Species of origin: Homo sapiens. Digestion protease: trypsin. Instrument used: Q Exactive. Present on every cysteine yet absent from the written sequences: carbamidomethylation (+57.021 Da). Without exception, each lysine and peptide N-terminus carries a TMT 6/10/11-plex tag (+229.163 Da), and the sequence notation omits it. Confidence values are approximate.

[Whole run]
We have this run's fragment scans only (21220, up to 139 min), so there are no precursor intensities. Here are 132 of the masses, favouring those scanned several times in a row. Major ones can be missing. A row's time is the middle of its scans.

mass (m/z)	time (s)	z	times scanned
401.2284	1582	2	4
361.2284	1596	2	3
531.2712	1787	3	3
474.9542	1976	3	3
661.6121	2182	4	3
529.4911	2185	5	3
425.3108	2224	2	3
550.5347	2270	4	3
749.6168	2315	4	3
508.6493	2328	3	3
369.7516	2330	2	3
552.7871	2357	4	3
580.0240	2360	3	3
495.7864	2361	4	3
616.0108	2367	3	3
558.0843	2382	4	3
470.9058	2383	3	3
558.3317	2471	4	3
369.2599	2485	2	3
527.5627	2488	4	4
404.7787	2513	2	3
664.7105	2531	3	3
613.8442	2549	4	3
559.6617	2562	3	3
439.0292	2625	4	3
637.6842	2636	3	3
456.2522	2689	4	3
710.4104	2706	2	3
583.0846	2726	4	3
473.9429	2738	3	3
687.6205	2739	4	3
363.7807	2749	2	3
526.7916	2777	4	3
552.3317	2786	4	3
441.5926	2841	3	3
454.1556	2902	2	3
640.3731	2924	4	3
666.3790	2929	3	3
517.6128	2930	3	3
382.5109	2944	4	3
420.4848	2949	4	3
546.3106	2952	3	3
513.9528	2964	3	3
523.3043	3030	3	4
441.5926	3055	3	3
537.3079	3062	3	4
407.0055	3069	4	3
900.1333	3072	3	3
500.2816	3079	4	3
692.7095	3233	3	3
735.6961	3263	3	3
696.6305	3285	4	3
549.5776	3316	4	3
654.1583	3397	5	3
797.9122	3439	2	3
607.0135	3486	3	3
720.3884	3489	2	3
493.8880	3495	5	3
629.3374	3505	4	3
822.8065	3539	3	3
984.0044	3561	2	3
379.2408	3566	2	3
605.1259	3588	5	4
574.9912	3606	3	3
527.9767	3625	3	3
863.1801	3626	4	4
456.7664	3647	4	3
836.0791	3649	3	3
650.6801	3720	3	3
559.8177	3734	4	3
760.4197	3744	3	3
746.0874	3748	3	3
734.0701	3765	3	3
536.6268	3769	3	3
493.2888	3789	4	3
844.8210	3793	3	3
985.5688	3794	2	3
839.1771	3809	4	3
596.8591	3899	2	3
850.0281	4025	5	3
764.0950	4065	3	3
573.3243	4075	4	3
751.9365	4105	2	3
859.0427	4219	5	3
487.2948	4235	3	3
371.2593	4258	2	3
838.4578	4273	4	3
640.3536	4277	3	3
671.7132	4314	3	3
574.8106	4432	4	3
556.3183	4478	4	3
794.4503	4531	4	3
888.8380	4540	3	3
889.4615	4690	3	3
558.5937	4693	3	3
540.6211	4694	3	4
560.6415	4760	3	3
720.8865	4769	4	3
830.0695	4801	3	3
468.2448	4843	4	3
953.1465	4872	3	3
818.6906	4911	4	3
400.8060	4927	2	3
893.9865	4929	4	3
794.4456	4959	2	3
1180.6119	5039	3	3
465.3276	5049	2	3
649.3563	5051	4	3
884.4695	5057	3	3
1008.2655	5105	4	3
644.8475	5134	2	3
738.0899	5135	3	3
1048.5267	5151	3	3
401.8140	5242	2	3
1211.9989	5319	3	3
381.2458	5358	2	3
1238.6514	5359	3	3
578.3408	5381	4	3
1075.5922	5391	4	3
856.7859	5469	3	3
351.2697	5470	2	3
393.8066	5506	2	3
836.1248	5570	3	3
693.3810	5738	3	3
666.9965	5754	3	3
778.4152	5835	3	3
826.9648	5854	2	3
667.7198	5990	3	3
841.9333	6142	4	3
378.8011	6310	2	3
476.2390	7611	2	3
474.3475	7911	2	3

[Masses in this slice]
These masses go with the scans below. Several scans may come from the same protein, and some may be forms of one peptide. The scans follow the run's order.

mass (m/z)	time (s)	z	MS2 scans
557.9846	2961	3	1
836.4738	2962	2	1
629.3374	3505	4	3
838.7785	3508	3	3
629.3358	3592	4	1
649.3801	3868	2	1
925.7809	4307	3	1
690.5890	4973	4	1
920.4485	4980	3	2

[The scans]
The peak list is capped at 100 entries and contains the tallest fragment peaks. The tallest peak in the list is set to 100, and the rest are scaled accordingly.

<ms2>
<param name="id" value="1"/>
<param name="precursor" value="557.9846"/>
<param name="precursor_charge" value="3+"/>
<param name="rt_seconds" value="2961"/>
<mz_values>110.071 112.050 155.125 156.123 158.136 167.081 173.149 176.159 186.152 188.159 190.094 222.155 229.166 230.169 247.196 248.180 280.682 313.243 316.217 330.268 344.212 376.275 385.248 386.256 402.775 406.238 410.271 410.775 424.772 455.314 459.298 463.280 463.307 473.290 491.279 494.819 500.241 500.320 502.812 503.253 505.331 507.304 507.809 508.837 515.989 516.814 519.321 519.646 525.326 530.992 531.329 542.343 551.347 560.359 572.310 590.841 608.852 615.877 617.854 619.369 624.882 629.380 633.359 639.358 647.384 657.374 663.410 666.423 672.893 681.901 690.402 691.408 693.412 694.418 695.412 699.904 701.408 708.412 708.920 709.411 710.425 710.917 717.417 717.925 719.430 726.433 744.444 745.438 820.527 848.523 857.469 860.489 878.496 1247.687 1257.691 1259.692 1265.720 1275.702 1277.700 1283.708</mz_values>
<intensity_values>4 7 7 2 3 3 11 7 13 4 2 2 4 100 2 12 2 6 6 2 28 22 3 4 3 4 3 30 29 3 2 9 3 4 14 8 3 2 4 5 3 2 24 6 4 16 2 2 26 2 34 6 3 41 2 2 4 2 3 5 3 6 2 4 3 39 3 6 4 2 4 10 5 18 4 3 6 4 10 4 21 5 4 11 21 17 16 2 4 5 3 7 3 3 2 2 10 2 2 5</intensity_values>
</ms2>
Annotated peaks: 376.275 y1, 463.307 y2, 560.359 y3, 280.682 y3^2+, 344.212 b1, 491.279 b2, 424.772 b3^2+, 542.343 y3-H2O, 629.380 y4-H3PO4, 726.433 y5-H3PO4, 615.877 y7-H3PO4^2+, 507.809 b5-H3PO4^2+, 316.217 a1, 525.326 p-H3PO4^3+, 230.169 intact tag
Sequence: NFKPS(+79.97)PSK
Estimated confidence: very high, 99%
Not ruled out: none

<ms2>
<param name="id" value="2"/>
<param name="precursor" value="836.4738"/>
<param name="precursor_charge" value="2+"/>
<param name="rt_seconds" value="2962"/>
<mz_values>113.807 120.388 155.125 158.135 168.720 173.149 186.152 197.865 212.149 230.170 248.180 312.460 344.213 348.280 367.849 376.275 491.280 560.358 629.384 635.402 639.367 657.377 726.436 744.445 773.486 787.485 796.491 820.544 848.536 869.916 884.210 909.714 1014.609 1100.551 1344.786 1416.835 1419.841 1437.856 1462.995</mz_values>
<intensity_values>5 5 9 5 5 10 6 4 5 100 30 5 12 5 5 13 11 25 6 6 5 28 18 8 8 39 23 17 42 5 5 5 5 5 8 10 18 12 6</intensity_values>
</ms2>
The same neutral mass as scan 1, at another charge and at about the same time. Shared peaks include scan 1's b1, b2, y1 and y3.
Annotated peaks: 376.275 y1, 560.358 y3, 344.213 b1, 491.280 b2, 848.536 b3, 629.384 y4-H3PO4, 726.436 y5-H3PO4, 1014.609 b5-H3PO4, 820.544 a3, 787.485 p-H3PO4^2+, 230.170 intact tag
Sequence: NFKPS(+79.97)PSK
Estimated confidence: very high, 99%
Not ruled out: none

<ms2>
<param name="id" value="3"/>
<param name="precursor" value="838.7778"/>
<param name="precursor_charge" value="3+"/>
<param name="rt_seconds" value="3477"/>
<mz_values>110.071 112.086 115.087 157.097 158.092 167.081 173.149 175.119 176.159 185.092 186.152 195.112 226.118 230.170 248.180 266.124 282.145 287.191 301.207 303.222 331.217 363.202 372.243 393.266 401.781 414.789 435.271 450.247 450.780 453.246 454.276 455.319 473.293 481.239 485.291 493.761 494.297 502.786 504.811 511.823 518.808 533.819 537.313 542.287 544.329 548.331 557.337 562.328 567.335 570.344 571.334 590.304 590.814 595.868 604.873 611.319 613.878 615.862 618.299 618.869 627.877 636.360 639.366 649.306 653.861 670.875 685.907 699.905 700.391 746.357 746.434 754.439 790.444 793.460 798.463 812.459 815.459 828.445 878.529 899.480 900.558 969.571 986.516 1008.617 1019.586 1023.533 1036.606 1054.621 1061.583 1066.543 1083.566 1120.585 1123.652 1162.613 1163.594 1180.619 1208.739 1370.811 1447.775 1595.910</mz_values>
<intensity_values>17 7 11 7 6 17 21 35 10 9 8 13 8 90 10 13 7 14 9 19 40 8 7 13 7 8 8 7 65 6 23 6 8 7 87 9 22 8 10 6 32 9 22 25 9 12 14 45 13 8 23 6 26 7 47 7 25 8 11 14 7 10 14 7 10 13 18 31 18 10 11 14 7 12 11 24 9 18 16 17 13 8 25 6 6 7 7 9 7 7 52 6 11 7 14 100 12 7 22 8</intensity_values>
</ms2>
Annotated peaks: 175.119 y1, 435.271 y3, 700.391 y5, 828.445 y7, 899.480 y8, 450.247 y8^2+, 986.516 y9, 493.761 y9^2+, 1083.566 y10, 542.287 y10^2+, 1180.619 y11, 590.814 y11^2+, 1447.775 y14, 331.217 b1, 393.266 b3^2+, 900.558 b4, 450.780 b4^2+, 611.319 b7^2+, 158.092 y1-NH3, 1066.543 y10-NH3, 1162.613 y11-H2O, 1163.594 y11-NH3, 969.571 b5-H3PO4, 485.291 b5-H3PO4^2+, 533.819 b6-H3PO4^2+, 1123.652 b7-H3PO4, 562.328 b7-H3PO4^2+, 618.869 b8-H3PO4^2+, 303.222 a1, 157.097 internal PS-CO, 167.081 internal PS-H2O, 185.092 internal PS, 195.112 internal PP, 266.124 internal HQ, 282.145 internal PPS, 455.319 internal PK, 473.293 internal KD, 481.239 internal PPSAGA, 570.344 internal PKD, 110.071 Imm-H, 112.086 Imm-R-NH3, 230.170 intact tag
Sequence: TPKDS(+79.97)PGIPPSAGAHQLFR
Estimated confidence: very high, 99%
Not ruled out: none

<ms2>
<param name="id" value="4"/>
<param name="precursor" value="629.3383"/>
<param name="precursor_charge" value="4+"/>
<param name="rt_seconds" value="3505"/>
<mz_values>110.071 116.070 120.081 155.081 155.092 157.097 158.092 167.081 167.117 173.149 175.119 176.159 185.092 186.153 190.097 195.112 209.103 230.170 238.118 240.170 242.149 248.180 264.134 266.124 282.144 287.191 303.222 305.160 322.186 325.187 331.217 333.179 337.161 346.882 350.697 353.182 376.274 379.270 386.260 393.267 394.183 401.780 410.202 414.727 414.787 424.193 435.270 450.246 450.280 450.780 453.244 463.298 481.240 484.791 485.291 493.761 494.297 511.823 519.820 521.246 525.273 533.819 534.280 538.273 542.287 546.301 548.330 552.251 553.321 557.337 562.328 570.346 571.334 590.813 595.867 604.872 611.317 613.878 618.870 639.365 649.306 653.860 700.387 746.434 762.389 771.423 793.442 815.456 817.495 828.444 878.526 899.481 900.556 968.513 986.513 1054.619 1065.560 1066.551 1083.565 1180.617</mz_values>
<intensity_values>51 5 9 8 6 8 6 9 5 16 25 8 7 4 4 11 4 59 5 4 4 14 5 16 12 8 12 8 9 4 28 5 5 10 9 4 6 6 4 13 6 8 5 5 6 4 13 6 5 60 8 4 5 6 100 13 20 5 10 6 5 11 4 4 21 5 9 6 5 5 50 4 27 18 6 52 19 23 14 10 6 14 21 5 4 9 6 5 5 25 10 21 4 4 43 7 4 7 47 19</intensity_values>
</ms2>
The same neutral mass as scan 3, in a different charge state and at about the same time. Shared peaks include that scan's y8, y8^2+, y9, y9^2+, y10, y10^2+, y11 and y11^2+.
Annotated peaks: 175.119 y1, 322.186 y2, 435.270 y3, 700.387 y5, 350.697 y5^2+, 771.423 y6, 828.444 y7, 414.727 y7^2+, 899.481 y8, 450.246 y8^2+, 986.513 y9, 493.761 y9^2+, 1083.565 y10, 542.287 y10^2+, 1180.617 y11, 590.813 y11^2+, 331.217 b1, 393.267 b3^2+, 900.556 b4, 450.780 b4^2+, 534.280 b5^2+, 611.317 b7^2+, 158.092 y1-NH3, 305.160 y2-NH3, 546.301 y4-NH3, 1065.560 y10-H2O, 485.291 b5-H3PO4^2+, 525.273 b5-H2O^2+, 533.819 b6-H3PO4^2+, 562.328 b7-H3PO4^2+, 618.870 b8-H3PO4^2+, 303.222 a1, 155.081 internal PG, 157.097 internal PS-CO, 167.081 internal PS-H2O, 167.117 internal PP-CO, 185.092 internal PS, 195.112 internal PP, 209.103 internal AH, 242.149 internal QL, 264.134 internal PPS-H2O, 266.124 internal HQ, 282.144 internal PPS, 337.161 internal AHQ, 353.182 internal PPSA, 394.183 internal GAHQ, 410.202 internal PPSAG, 481.240 internal PPSAGA, 521.246 internal PSAGAH, 570.346 internal PKD, 110.071 Imm-H, 120.081 Imm-F, 230.170 intact tag
Sequence: TPKDS(+79.97)PGIPPSAGAHQLFR
Estimated confidence: very high, 99%
Not ruled out: none

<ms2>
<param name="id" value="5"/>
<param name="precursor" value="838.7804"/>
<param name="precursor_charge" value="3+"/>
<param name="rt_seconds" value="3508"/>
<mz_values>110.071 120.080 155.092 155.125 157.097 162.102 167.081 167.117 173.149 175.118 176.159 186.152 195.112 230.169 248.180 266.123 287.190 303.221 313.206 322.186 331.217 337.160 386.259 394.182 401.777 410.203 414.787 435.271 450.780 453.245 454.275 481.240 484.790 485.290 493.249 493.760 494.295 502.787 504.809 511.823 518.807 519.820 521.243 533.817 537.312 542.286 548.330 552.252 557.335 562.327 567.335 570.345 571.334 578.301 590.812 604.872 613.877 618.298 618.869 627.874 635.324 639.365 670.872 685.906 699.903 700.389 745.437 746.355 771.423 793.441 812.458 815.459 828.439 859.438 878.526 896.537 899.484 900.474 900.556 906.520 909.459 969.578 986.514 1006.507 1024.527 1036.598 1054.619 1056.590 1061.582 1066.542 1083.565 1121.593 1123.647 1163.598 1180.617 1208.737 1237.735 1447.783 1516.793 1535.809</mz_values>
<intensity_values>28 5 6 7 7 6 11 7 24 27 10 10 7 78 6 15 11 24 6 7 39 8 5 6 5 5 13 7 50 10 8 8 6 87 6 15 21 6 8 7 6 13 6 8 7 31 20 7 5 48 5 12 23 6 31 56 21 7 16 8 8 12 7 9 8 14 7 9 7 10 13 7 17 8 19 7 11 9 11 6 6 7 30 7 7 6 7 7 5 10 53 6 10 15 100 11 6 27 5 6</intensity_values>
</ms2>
Same neutral mass as scan 4, in a different charge state and at about the same time. The peaks in common include scan 4's y7, y8, y9, y9^2+, y10, y10^2+, y11 and y11^2+.
Annotated peaks: 175.118 y1, 322.186 y2, 435.271 y3, 700.389 y5, 771.423 y6, 828.439 y7, 899.484 y8, 986.514 y9, 493.760 y9^2+, 1083.565 y10, 542.286 y10^2+, 1180.617 y11, 590.812 y11^2+, 1447.783 y14, 331.217 b1, 900.556 b4, 450.780 b4^2+, 1066.542 y10-NH3, 1163.598 y11-NH3, 1516.793 y15-H3PO4, 969.578 b5-H3PO4, 485.290 b5-H3PO4^2+, 533.817 b6-H3PO4^2+, 1123.647 b7-H3PO4, 562.327 b7-H3PO4^2+, 618.869 b8-H3PO4^2+, 303.221 a1, 167.117 internal PP-CO, 195.112 internal PP, 266.123 internal HQ, 337.160 internal AHQ, 394.182 internal GAHQ, 410.203 internal PPSAG, 481.240 internal PPSAGA, 521.243 internal PSAGAH, 570.345 internal PKD, 110.071 Imm-H, 120.080 Imm-F, 230.169 intact tag
Sequence: TPKDS(+79.97)PGIPPSAGAHQLFR
Estimated confidence: very high, 99%
Not ruled out: none

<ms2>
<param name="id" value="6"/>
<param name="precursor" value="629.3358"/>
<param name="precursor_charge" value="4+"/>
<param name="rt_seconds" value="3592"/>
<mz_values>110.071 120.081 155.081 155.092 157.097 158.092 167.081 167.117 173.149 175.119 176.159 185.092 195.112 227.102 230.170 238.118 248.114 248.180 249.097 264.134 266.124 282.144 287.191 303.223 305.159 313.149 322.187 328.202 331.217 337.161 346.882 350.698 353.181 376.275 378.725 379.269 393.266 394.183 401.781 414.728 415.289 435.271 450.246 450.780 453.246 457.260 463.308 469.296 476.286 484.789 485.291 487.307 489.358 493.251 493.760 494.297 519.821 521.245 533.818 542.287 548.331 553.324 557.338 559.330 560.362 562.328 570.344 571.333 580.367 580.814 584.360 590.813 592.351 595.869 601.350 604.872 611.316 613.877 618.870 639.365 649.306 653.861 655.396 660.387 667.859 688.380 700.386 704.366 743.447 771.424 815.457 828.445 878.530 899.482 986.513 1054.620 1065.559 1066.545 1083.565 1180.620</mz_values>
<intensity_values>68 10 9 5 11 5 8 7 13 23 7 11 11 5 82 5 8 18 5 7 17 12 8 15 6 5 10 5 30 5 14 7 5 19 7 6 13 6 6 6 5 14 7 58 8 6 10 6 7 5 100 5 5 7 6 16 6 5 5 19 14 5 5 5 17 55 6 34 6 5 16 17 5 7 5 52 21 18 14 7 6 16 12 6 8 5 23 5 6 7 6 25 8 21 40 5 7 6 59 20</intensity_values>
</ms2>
The same neutral mass as scan 3, in a different charge state, but 2 min later. The peaks in common include scan 3's y8, y8^2+, y9, y9^2+, y10, y10^2+, y11 and y11^2+.
Annotated peaks: 175.119 y1, 322.187 y2, 435.271 y3, 700.386 y5, 350.698 y5^2+, 771.424 y6, 828.445 y7, 414.728 y7^2+, 899.482 y8, 450.246 y8^2+, 986.513 y9, 493.760 y9^2+, 1083.565 y10, 542.287 y10^2+, 1180.620 y11, 590.813 y11^2+, 331.217 b1, 393.266 b3^2+, 450.780 b4^2+, 611.316 b7^2+, 667.859 b8^2+, 158.092 y1-NH3, 305.159 y2-NH3, 1065.559 y10-H2O, 1066.545 y10-NH3, 485.291 b5-H3PO4^2+, 533.818 b6-H3PO4^2+, 562.328 b7-H3PO4^2+, 618.870 b8-H3PO4^2+, 303.223 a1, 155.081 internal PG, 157.097 internal PS-CO, 167.081 internal PS-H2O, 167.117 internal PP-CO, 185.092 internal PS, 195.112 internal PP, 264.134 internal PPS-H2O, 266.124 internal HQ, 282.144 internal PPS, 313.149 internal PSAG, 337.161 internal AHQ, 353.181 internal PPSA, 394.183 internal GAHQ, 521.245 internal PSAGAH, 570.344 internal PKD, 110.071 Imm-H, 120.081 Imm-F, 230.170 intact tag
Sequence: TPKDS(+79.97)PGIPPSAGAHQLFR
Estimated confidence: very high, 99%
Not ruled out: none

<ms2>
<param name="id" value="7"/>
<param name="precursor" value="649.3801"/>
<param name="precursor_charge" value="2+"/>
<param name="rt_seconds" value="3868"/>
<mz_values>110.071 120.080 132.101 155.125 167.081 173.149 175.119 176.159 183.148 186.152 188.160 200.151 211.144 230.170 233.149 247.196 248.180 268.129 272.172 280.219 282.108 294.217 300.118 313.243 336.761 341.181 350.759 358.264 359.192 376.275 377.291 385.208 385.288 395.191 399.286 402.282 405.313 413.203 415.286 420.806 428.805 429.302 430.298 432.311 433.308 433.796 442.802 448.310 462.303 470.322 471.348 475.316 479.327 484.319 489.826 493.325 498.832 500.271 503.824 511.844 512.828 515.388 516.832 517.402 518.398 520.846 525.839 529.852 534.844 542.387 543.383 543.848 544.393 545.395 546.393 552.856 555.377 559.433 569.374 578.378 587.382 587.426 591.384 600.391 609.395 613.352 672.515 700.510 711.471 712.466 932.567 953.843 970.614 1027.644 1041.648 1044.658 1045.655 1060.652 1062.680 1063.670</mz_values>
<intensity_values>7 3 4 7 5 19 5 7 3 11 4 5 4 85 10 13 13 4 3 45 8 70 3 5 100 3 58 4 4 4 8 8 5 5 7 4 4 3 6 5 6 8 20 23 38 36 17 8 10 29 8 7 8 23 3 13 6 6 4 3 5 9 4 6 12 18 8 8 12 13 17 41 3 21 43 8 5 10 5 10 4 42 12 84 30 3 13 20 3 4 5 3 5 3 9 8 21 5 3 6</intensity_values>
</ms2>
Annotated peaks: 132.101 y1, 233.149 y2, 587.426 b1, 700.510 b2, 442.802 b4^2+, 500.271 y5-H3PO4, 613.352 y6-H3PO4, 433.796 b4-H2O^2+, 484.319 b5-H3PO4^2+, 534.844 b6-H3PO4^2+, 559.433 a1, 672.515 a2, 600.391 p-H3PO4^2+, 230.170 intact tag
Sequence: KLPST(+79.97)TL
Estimated confidence: low, 55%
Not ruled out: KLPS(+79.97)TTL, low, 40%
Same sequence; the site is what is uncertain.

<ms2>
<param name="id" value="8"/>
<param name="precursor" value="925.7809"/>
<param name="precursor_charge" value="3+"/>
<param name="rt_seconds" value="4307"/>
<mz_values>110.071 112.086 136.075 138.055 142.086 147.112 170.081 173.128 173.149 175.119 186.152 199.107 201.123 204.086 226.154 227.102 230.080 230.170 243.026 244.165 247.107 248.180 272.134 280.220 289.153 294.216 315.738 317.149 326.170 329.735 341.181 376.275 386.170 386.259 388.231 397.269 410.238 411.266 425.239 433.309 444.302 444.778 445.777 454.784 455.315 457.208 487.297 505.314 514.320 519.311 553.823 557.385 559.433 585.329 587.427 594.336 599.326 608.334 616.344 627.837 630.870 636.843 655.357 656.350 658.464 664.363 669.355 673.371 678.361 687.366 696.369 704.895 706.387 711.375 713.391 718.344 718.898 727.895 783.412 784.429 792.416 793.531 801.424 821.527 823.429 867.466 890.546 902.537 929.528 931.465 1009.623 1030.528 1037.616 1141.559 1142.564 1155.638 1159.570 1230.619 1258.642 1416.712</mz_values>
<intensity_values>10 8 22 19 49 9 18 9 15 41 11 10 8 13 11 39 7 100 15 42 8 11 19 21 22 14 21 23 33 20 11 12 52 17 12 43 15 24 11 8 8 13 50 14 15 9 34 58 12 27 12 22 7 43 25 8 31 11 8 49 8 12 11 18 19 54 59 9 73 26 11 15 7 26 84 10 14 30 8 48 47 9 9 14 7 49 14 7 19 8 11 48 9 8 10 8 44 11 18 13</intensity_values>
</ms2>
Annotated peaks: 175.119 y1, 388.231 y3, 487.297 y4, 616.344 y5, 713.391 y6, 784.429 y7, 931.465 y8, 587.427 b1, 294.216 b1^2+, 658.464 b2, 329.735 b2^2+, 821.527 b3, 411.266 b3^2+, 272.134 y2-NH3, 696.369 y6-NH3, 867.466 y8-CH4SO, 1030.528 y9-CH4SO, 1159.570 y10-CH4SO, 1258.642 y11-CH4SO, 1416.712 y13-CH4SO, 890.546 b4-H3PO4, 445.777 b4-H3PO4^2+, 1037.616 b5-H3PO4, 519.311 b5-H3PO4^2+, 627.837 b7-H3PO4^2+, 678.361 b8-H3PO4^2+, 718.344 b8-H2O^2+, 727.895 b9-H3PO4^2+, 792.416 b10-H3PO4^2+, 559.433 a1, 793.531 a3, 326.170 internal PEV, 425.239 internal PEVV, 112.086 Imm-R-NH3, 136.075 Imm-Y, 230.170 intact tag
Sequence: KAYS(+79.97)FCGTVEYM(+15.99)APEVVNR
Estimated confidence: high, 90%
Not ruled out: KAYSFCGT(+79.97)VEYM(+15.99)APEVVNR, very low, 10%
Same sequence; the site is what is uncertain.

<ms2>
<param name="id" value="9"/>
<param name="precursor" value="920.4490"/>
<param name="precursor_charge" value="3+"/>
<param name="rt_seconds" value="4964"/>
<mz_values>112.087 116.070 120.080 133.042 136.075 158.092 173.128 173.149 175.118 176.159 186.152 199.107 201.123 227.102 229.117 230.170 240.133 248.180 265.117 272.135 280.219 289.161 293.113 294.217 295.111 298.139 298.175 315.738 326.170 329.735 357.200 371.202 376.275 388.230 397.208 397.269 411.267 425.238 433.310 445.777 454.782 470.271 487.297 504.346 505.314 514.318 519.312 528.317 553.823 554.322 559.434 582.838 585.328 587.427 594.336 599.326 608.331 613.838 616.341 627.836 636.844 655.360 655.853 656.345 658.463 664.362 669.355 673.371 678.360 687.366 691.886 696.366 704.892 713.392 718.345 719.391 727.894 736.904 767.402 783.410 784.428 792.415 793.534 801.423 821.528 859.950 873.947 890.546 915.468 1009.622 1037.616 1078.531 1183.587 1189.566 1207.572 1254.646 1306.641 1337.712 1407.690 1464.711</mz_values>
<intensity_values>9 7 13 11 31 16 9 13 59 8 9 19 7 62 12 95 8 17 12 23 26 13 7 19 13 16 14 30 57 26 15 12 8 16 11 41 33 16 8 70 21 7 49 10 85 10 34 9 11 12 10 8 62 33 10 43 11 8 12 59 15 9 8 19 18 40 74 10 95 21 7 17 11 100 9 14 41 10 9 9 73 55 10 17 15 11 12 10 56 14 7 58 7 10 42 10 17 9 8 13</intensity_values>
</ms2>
Relative to scan 8, the neutral mass is about 16.00 Da lighter. The peaks in common include scan 8's b3, b3^2+, y1, y3, y4, y5, y6 and y7. Moved by the same mass: that scan's y8 to 915.468.
Annotated peaks: 175.118 y1, 289.161 y2, 388.230 y3, 487.297 y4, 616.341 y5, 713.392 y6, 357.200 y6^2+, 784.428 y7, 915.468 y8, 1078.531 y9, 1207.572 y10, 1306.641 y11, 1407.690 y12, 1464.711 y13, 587.427 b1, 294.217 b1^2+, 658.463 b2, 329.735 b2^2+, 821.528 b3, 411.267 b3^2+, 158.092 y1-NH3, 272.135 y2-NH3, 371.202 y3-NH3, 470.271 y4-NH3, 696.366 y6-NH3, 767.402 y7-NH3, 1189.566 y10-H2O, 890.546 b4-H3PO4, 445.777 b4-H3PO4^2+, 1037.616 b5-H3PO4, 519.312 b5-H3PO4^2+, 627.836 b7-H3PO4^2+, 678.360 b8-H3PO4^2+, 718.345 b8-H2O^2+, 727.894 b9-H3PO4^2+, 792.415 b10-H3PO4^2+, 873.947 b11-H3PO4^2+, 559.434 a1, 793.534 a3, 173.128 internal TV-CO, 199.107 internal PE-CO, 201.123 internal TV, 227.102 internal PE, 229.117 internal VE, 265.117 internal EY-CO, 293.113 internal EY, 295.111 internal YM, 298.139 internal APE, 326.170 internal PEV, 397.208 internal APEV, 425.238 internal PEVV, 112.087 Imm-R-NH3, 120.080 Imm-F, 133.042 Imm-C(cam), 136.075 Imm-Y, 230.170 intact tag
Sequence: KAYS(+79.97)FCGTVEYMAPEVVNR
Estimated confidence: high, 95%
Not ruled out: none

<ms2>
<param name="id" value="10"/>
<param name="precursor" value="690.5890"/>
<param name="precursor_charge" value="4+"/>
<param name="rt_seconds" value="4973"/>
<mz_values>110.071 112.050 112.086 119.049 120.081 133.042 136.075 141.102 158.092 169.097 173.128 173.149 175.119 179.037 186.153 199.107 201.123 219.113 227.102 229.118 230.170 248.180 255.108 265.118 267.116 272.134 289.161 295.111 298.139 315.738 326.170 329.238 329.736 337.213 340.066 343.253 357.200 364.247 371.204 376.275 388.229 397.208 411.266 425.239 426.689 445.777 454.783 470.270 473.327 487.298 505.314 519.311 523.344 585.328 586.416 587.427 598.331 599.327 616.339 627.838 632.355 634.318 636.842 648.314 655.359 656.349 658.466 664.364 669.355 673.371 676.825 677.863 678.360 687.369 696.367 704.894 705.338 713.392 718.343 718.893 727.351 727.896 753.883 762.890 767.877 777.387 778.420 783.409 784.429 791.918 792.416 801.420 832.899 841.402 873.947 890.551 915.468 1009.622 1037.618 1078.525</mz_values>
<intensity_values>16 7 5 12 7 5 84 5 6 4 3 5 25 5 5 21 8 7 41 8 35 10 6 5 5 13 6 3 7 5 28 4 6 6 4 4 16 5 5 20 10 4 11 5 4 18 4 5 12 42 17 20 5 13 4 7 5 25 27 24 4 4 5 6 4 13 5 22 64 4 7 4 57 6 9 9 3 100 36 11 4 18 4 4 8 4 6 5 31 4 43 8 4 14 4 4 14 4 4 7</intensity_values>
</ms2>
The same neutral mass as scan 9, in a different charge state and at about the same time. The peaks in common include that scan's y3, y4, y5, y6, y6^2+, y7, y8 and y9.
Annotated peaks: 175.119 y1, 289.161 y2, 388.229 y3, 487.298 y4, 616.339 y5, 713.392 y6, 357.200 y6^2+, 784.429 y7, 915.468 y8, 1078.525 y9, 587.427 b1, 658.466 b2, 329.736 b2^2+, 411.266 b3^2+, 648.314 b6^2+, 676.825 b7^2+, 727.351 b8^2+, 841.402 b10^2+, 158.092 y1-NH3, 272.134 y2-NH3, 371.204 y3-NH3, 470.270 y4-NH3, 598.331 y5-H2O, 696.367 y6-NH3, 890.551 b4-H3PO4, 445.777 b4-H3PO4^2+, 1037.618 b5-H3PO4, 519.311 b5-H3PO4^2+, 599.327 b6-H3PO4^2+, 627.838 b7-H3PO4^2+, 678.360 b8-H3PO4^2+, 718.343 b8-H2O^2+, 727.896 b9-H3PO4^2+, 767.877 b9-H2O^2+, 792.416 b10-H3PO4^2+, 873.947 b11-H3PO4^2+, 141.102 internal AP-CO, 169.097 internal AP, 173.128 internal TV-CO, 199.107 internal PE-CO, 201.123 internal TV, 227.102 internal PE, 229.118 internal VE, 267.116 internal YM-CO, 295.111 internal YM, 298.139 internal APE, 326.170 internal PEV, 397.208 internal APEV, 425.239 internal PEVV, 112.086 Imm-R-NH3, 120.081 Imm-F, 133.042 Imm-C(cam), 136.075 Imm-Y, 230.170 intact tag
Sequence: KAYS(+79.97)FCGTVEYMAPEVVNR
Estimated confidence: very high, 99%
Not ruled out: none

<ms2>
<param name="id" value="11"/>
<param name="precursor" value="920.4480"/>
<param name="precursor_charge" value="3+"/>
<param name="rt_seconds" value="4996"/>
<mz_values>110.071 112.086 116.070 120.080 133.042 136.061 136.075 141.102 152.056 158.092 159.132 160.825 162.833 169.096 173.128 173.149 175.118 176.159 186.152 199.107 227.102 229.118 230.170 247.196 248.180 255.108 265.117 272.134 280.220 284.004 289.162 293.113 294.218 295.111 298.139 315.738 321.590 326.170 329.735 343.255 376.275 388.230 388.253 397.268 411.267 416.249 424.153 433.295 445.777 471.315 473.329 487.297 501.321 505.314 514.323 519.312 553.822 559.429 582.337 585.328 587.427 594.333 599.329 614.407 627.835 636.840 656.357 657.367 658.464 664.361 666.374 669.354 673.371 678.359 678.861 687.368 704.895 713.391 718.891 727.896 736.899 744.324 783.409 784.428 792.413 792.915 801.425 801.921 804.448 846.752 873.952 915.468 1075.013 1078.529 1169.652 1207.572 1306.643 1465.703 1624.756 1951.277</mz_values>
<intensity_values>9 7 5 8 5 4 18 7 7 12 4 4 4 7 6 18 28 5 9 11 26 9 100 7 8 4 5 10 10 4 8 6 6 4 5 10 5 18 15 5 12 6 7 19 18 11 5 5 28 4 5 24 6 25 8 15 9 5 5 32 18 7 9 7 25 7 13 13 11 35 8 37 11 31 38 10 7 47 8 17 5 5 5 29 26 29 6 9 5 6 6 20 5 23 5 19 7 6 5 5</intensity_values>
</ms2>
The same precursor as scan 9. The peaks in common include that scan's y3, y4, y6, y7, y8, y9, y10 and y11.
Annotated peaks: 175.118 y1, 289.162 y2, 388.230 y3, 487.297 y4, 713.391 y6, 784.428 y7, 915.468 y8, 1078.529 y9, 1207.572 y10, 1306.643 y11, 1624.756 y14, 587.427 b1, 294.218 b1^2+, 658.464 b2, 329.735 b2^2+, 411.267 b3^2+, 158.092 y1-NH3, 272.134 y2-NH3, 445.777 b4-H3PO4^2+, 519.312 b5-H3PO4^2+, 599.329 b6-H3PO4^2+, 627.835 b7-H3PO4^2+, 678.359 b8-H3PO4^2+, 727.896 b9-H3PO4^2+, 792.413 b10-H3PO4^2+, 873.952 b11-H3PO4^2+, 559.429 a1, 298.139 internal APE, 326.170 internal PEV, 424.153 internal EYM, 112.086 Imm-R-NH3, 120.080 Imm-F, 133.042 Imm-C(cam), 136.075 Imm-Y, 230.170 intact tag, 678.861 b8-H3PO4^2+ M+1, 792.915 b10-H3PO4^2+ M+1
Sequence: KAYS(+79.97)FCGTVEYMAPEVVNR
Estimated confidence: very high, 99%
Not ruled out: none

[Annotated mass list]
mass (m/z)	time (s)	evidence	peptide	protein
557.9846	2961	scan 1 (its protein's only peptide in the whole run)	NFKPS(+79.97)PSK	BRIP1 (rests on one peptide)
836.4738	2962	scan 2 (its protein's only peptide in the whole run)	NFKPS(+79.97)PSK	BRIP1 (rests on one peptide)
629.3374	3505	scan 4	TPKDS(+79.97)PGIPPSAGAHQLFR	RPS6KA1
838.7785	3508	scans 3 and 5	TPKDS(+79.97)PGIPPSAGAHQLFR	RPS6KA1
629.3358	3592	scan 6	TPKDS(+79.97)PGIPPSAGAHQLFR	RPS6KA1
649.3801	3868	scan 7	KLPST(+79.97)TL (site uncertain)	RPS6KA1
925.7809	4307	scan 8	KAYS(+79.97)FCGTVEYM(+15.99)APEVVNR (site uncertain)	RPS6KA1 (or a close relative)
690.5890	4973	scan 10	KAYS(+79.97)FCGTVEYMAPEVVNR	RPS6KA1 (or a close relative)
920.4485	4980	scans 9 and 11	KAYS(+79.97)FCGTVEYMAPEVVNR	RPS6KA1 (or a close relative)

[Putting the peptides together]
- Scans 3, 4, 5, 6, 7, 8, 9, 10 and 11: 3 peptides of Ribosomal protein S6 kinase alpha-1 (RPS6KA1, Q15418). These scans cover residues 218-236, 359-377 and 729-735 of its 735 residues. 1 of the peptides could also come from a close relative.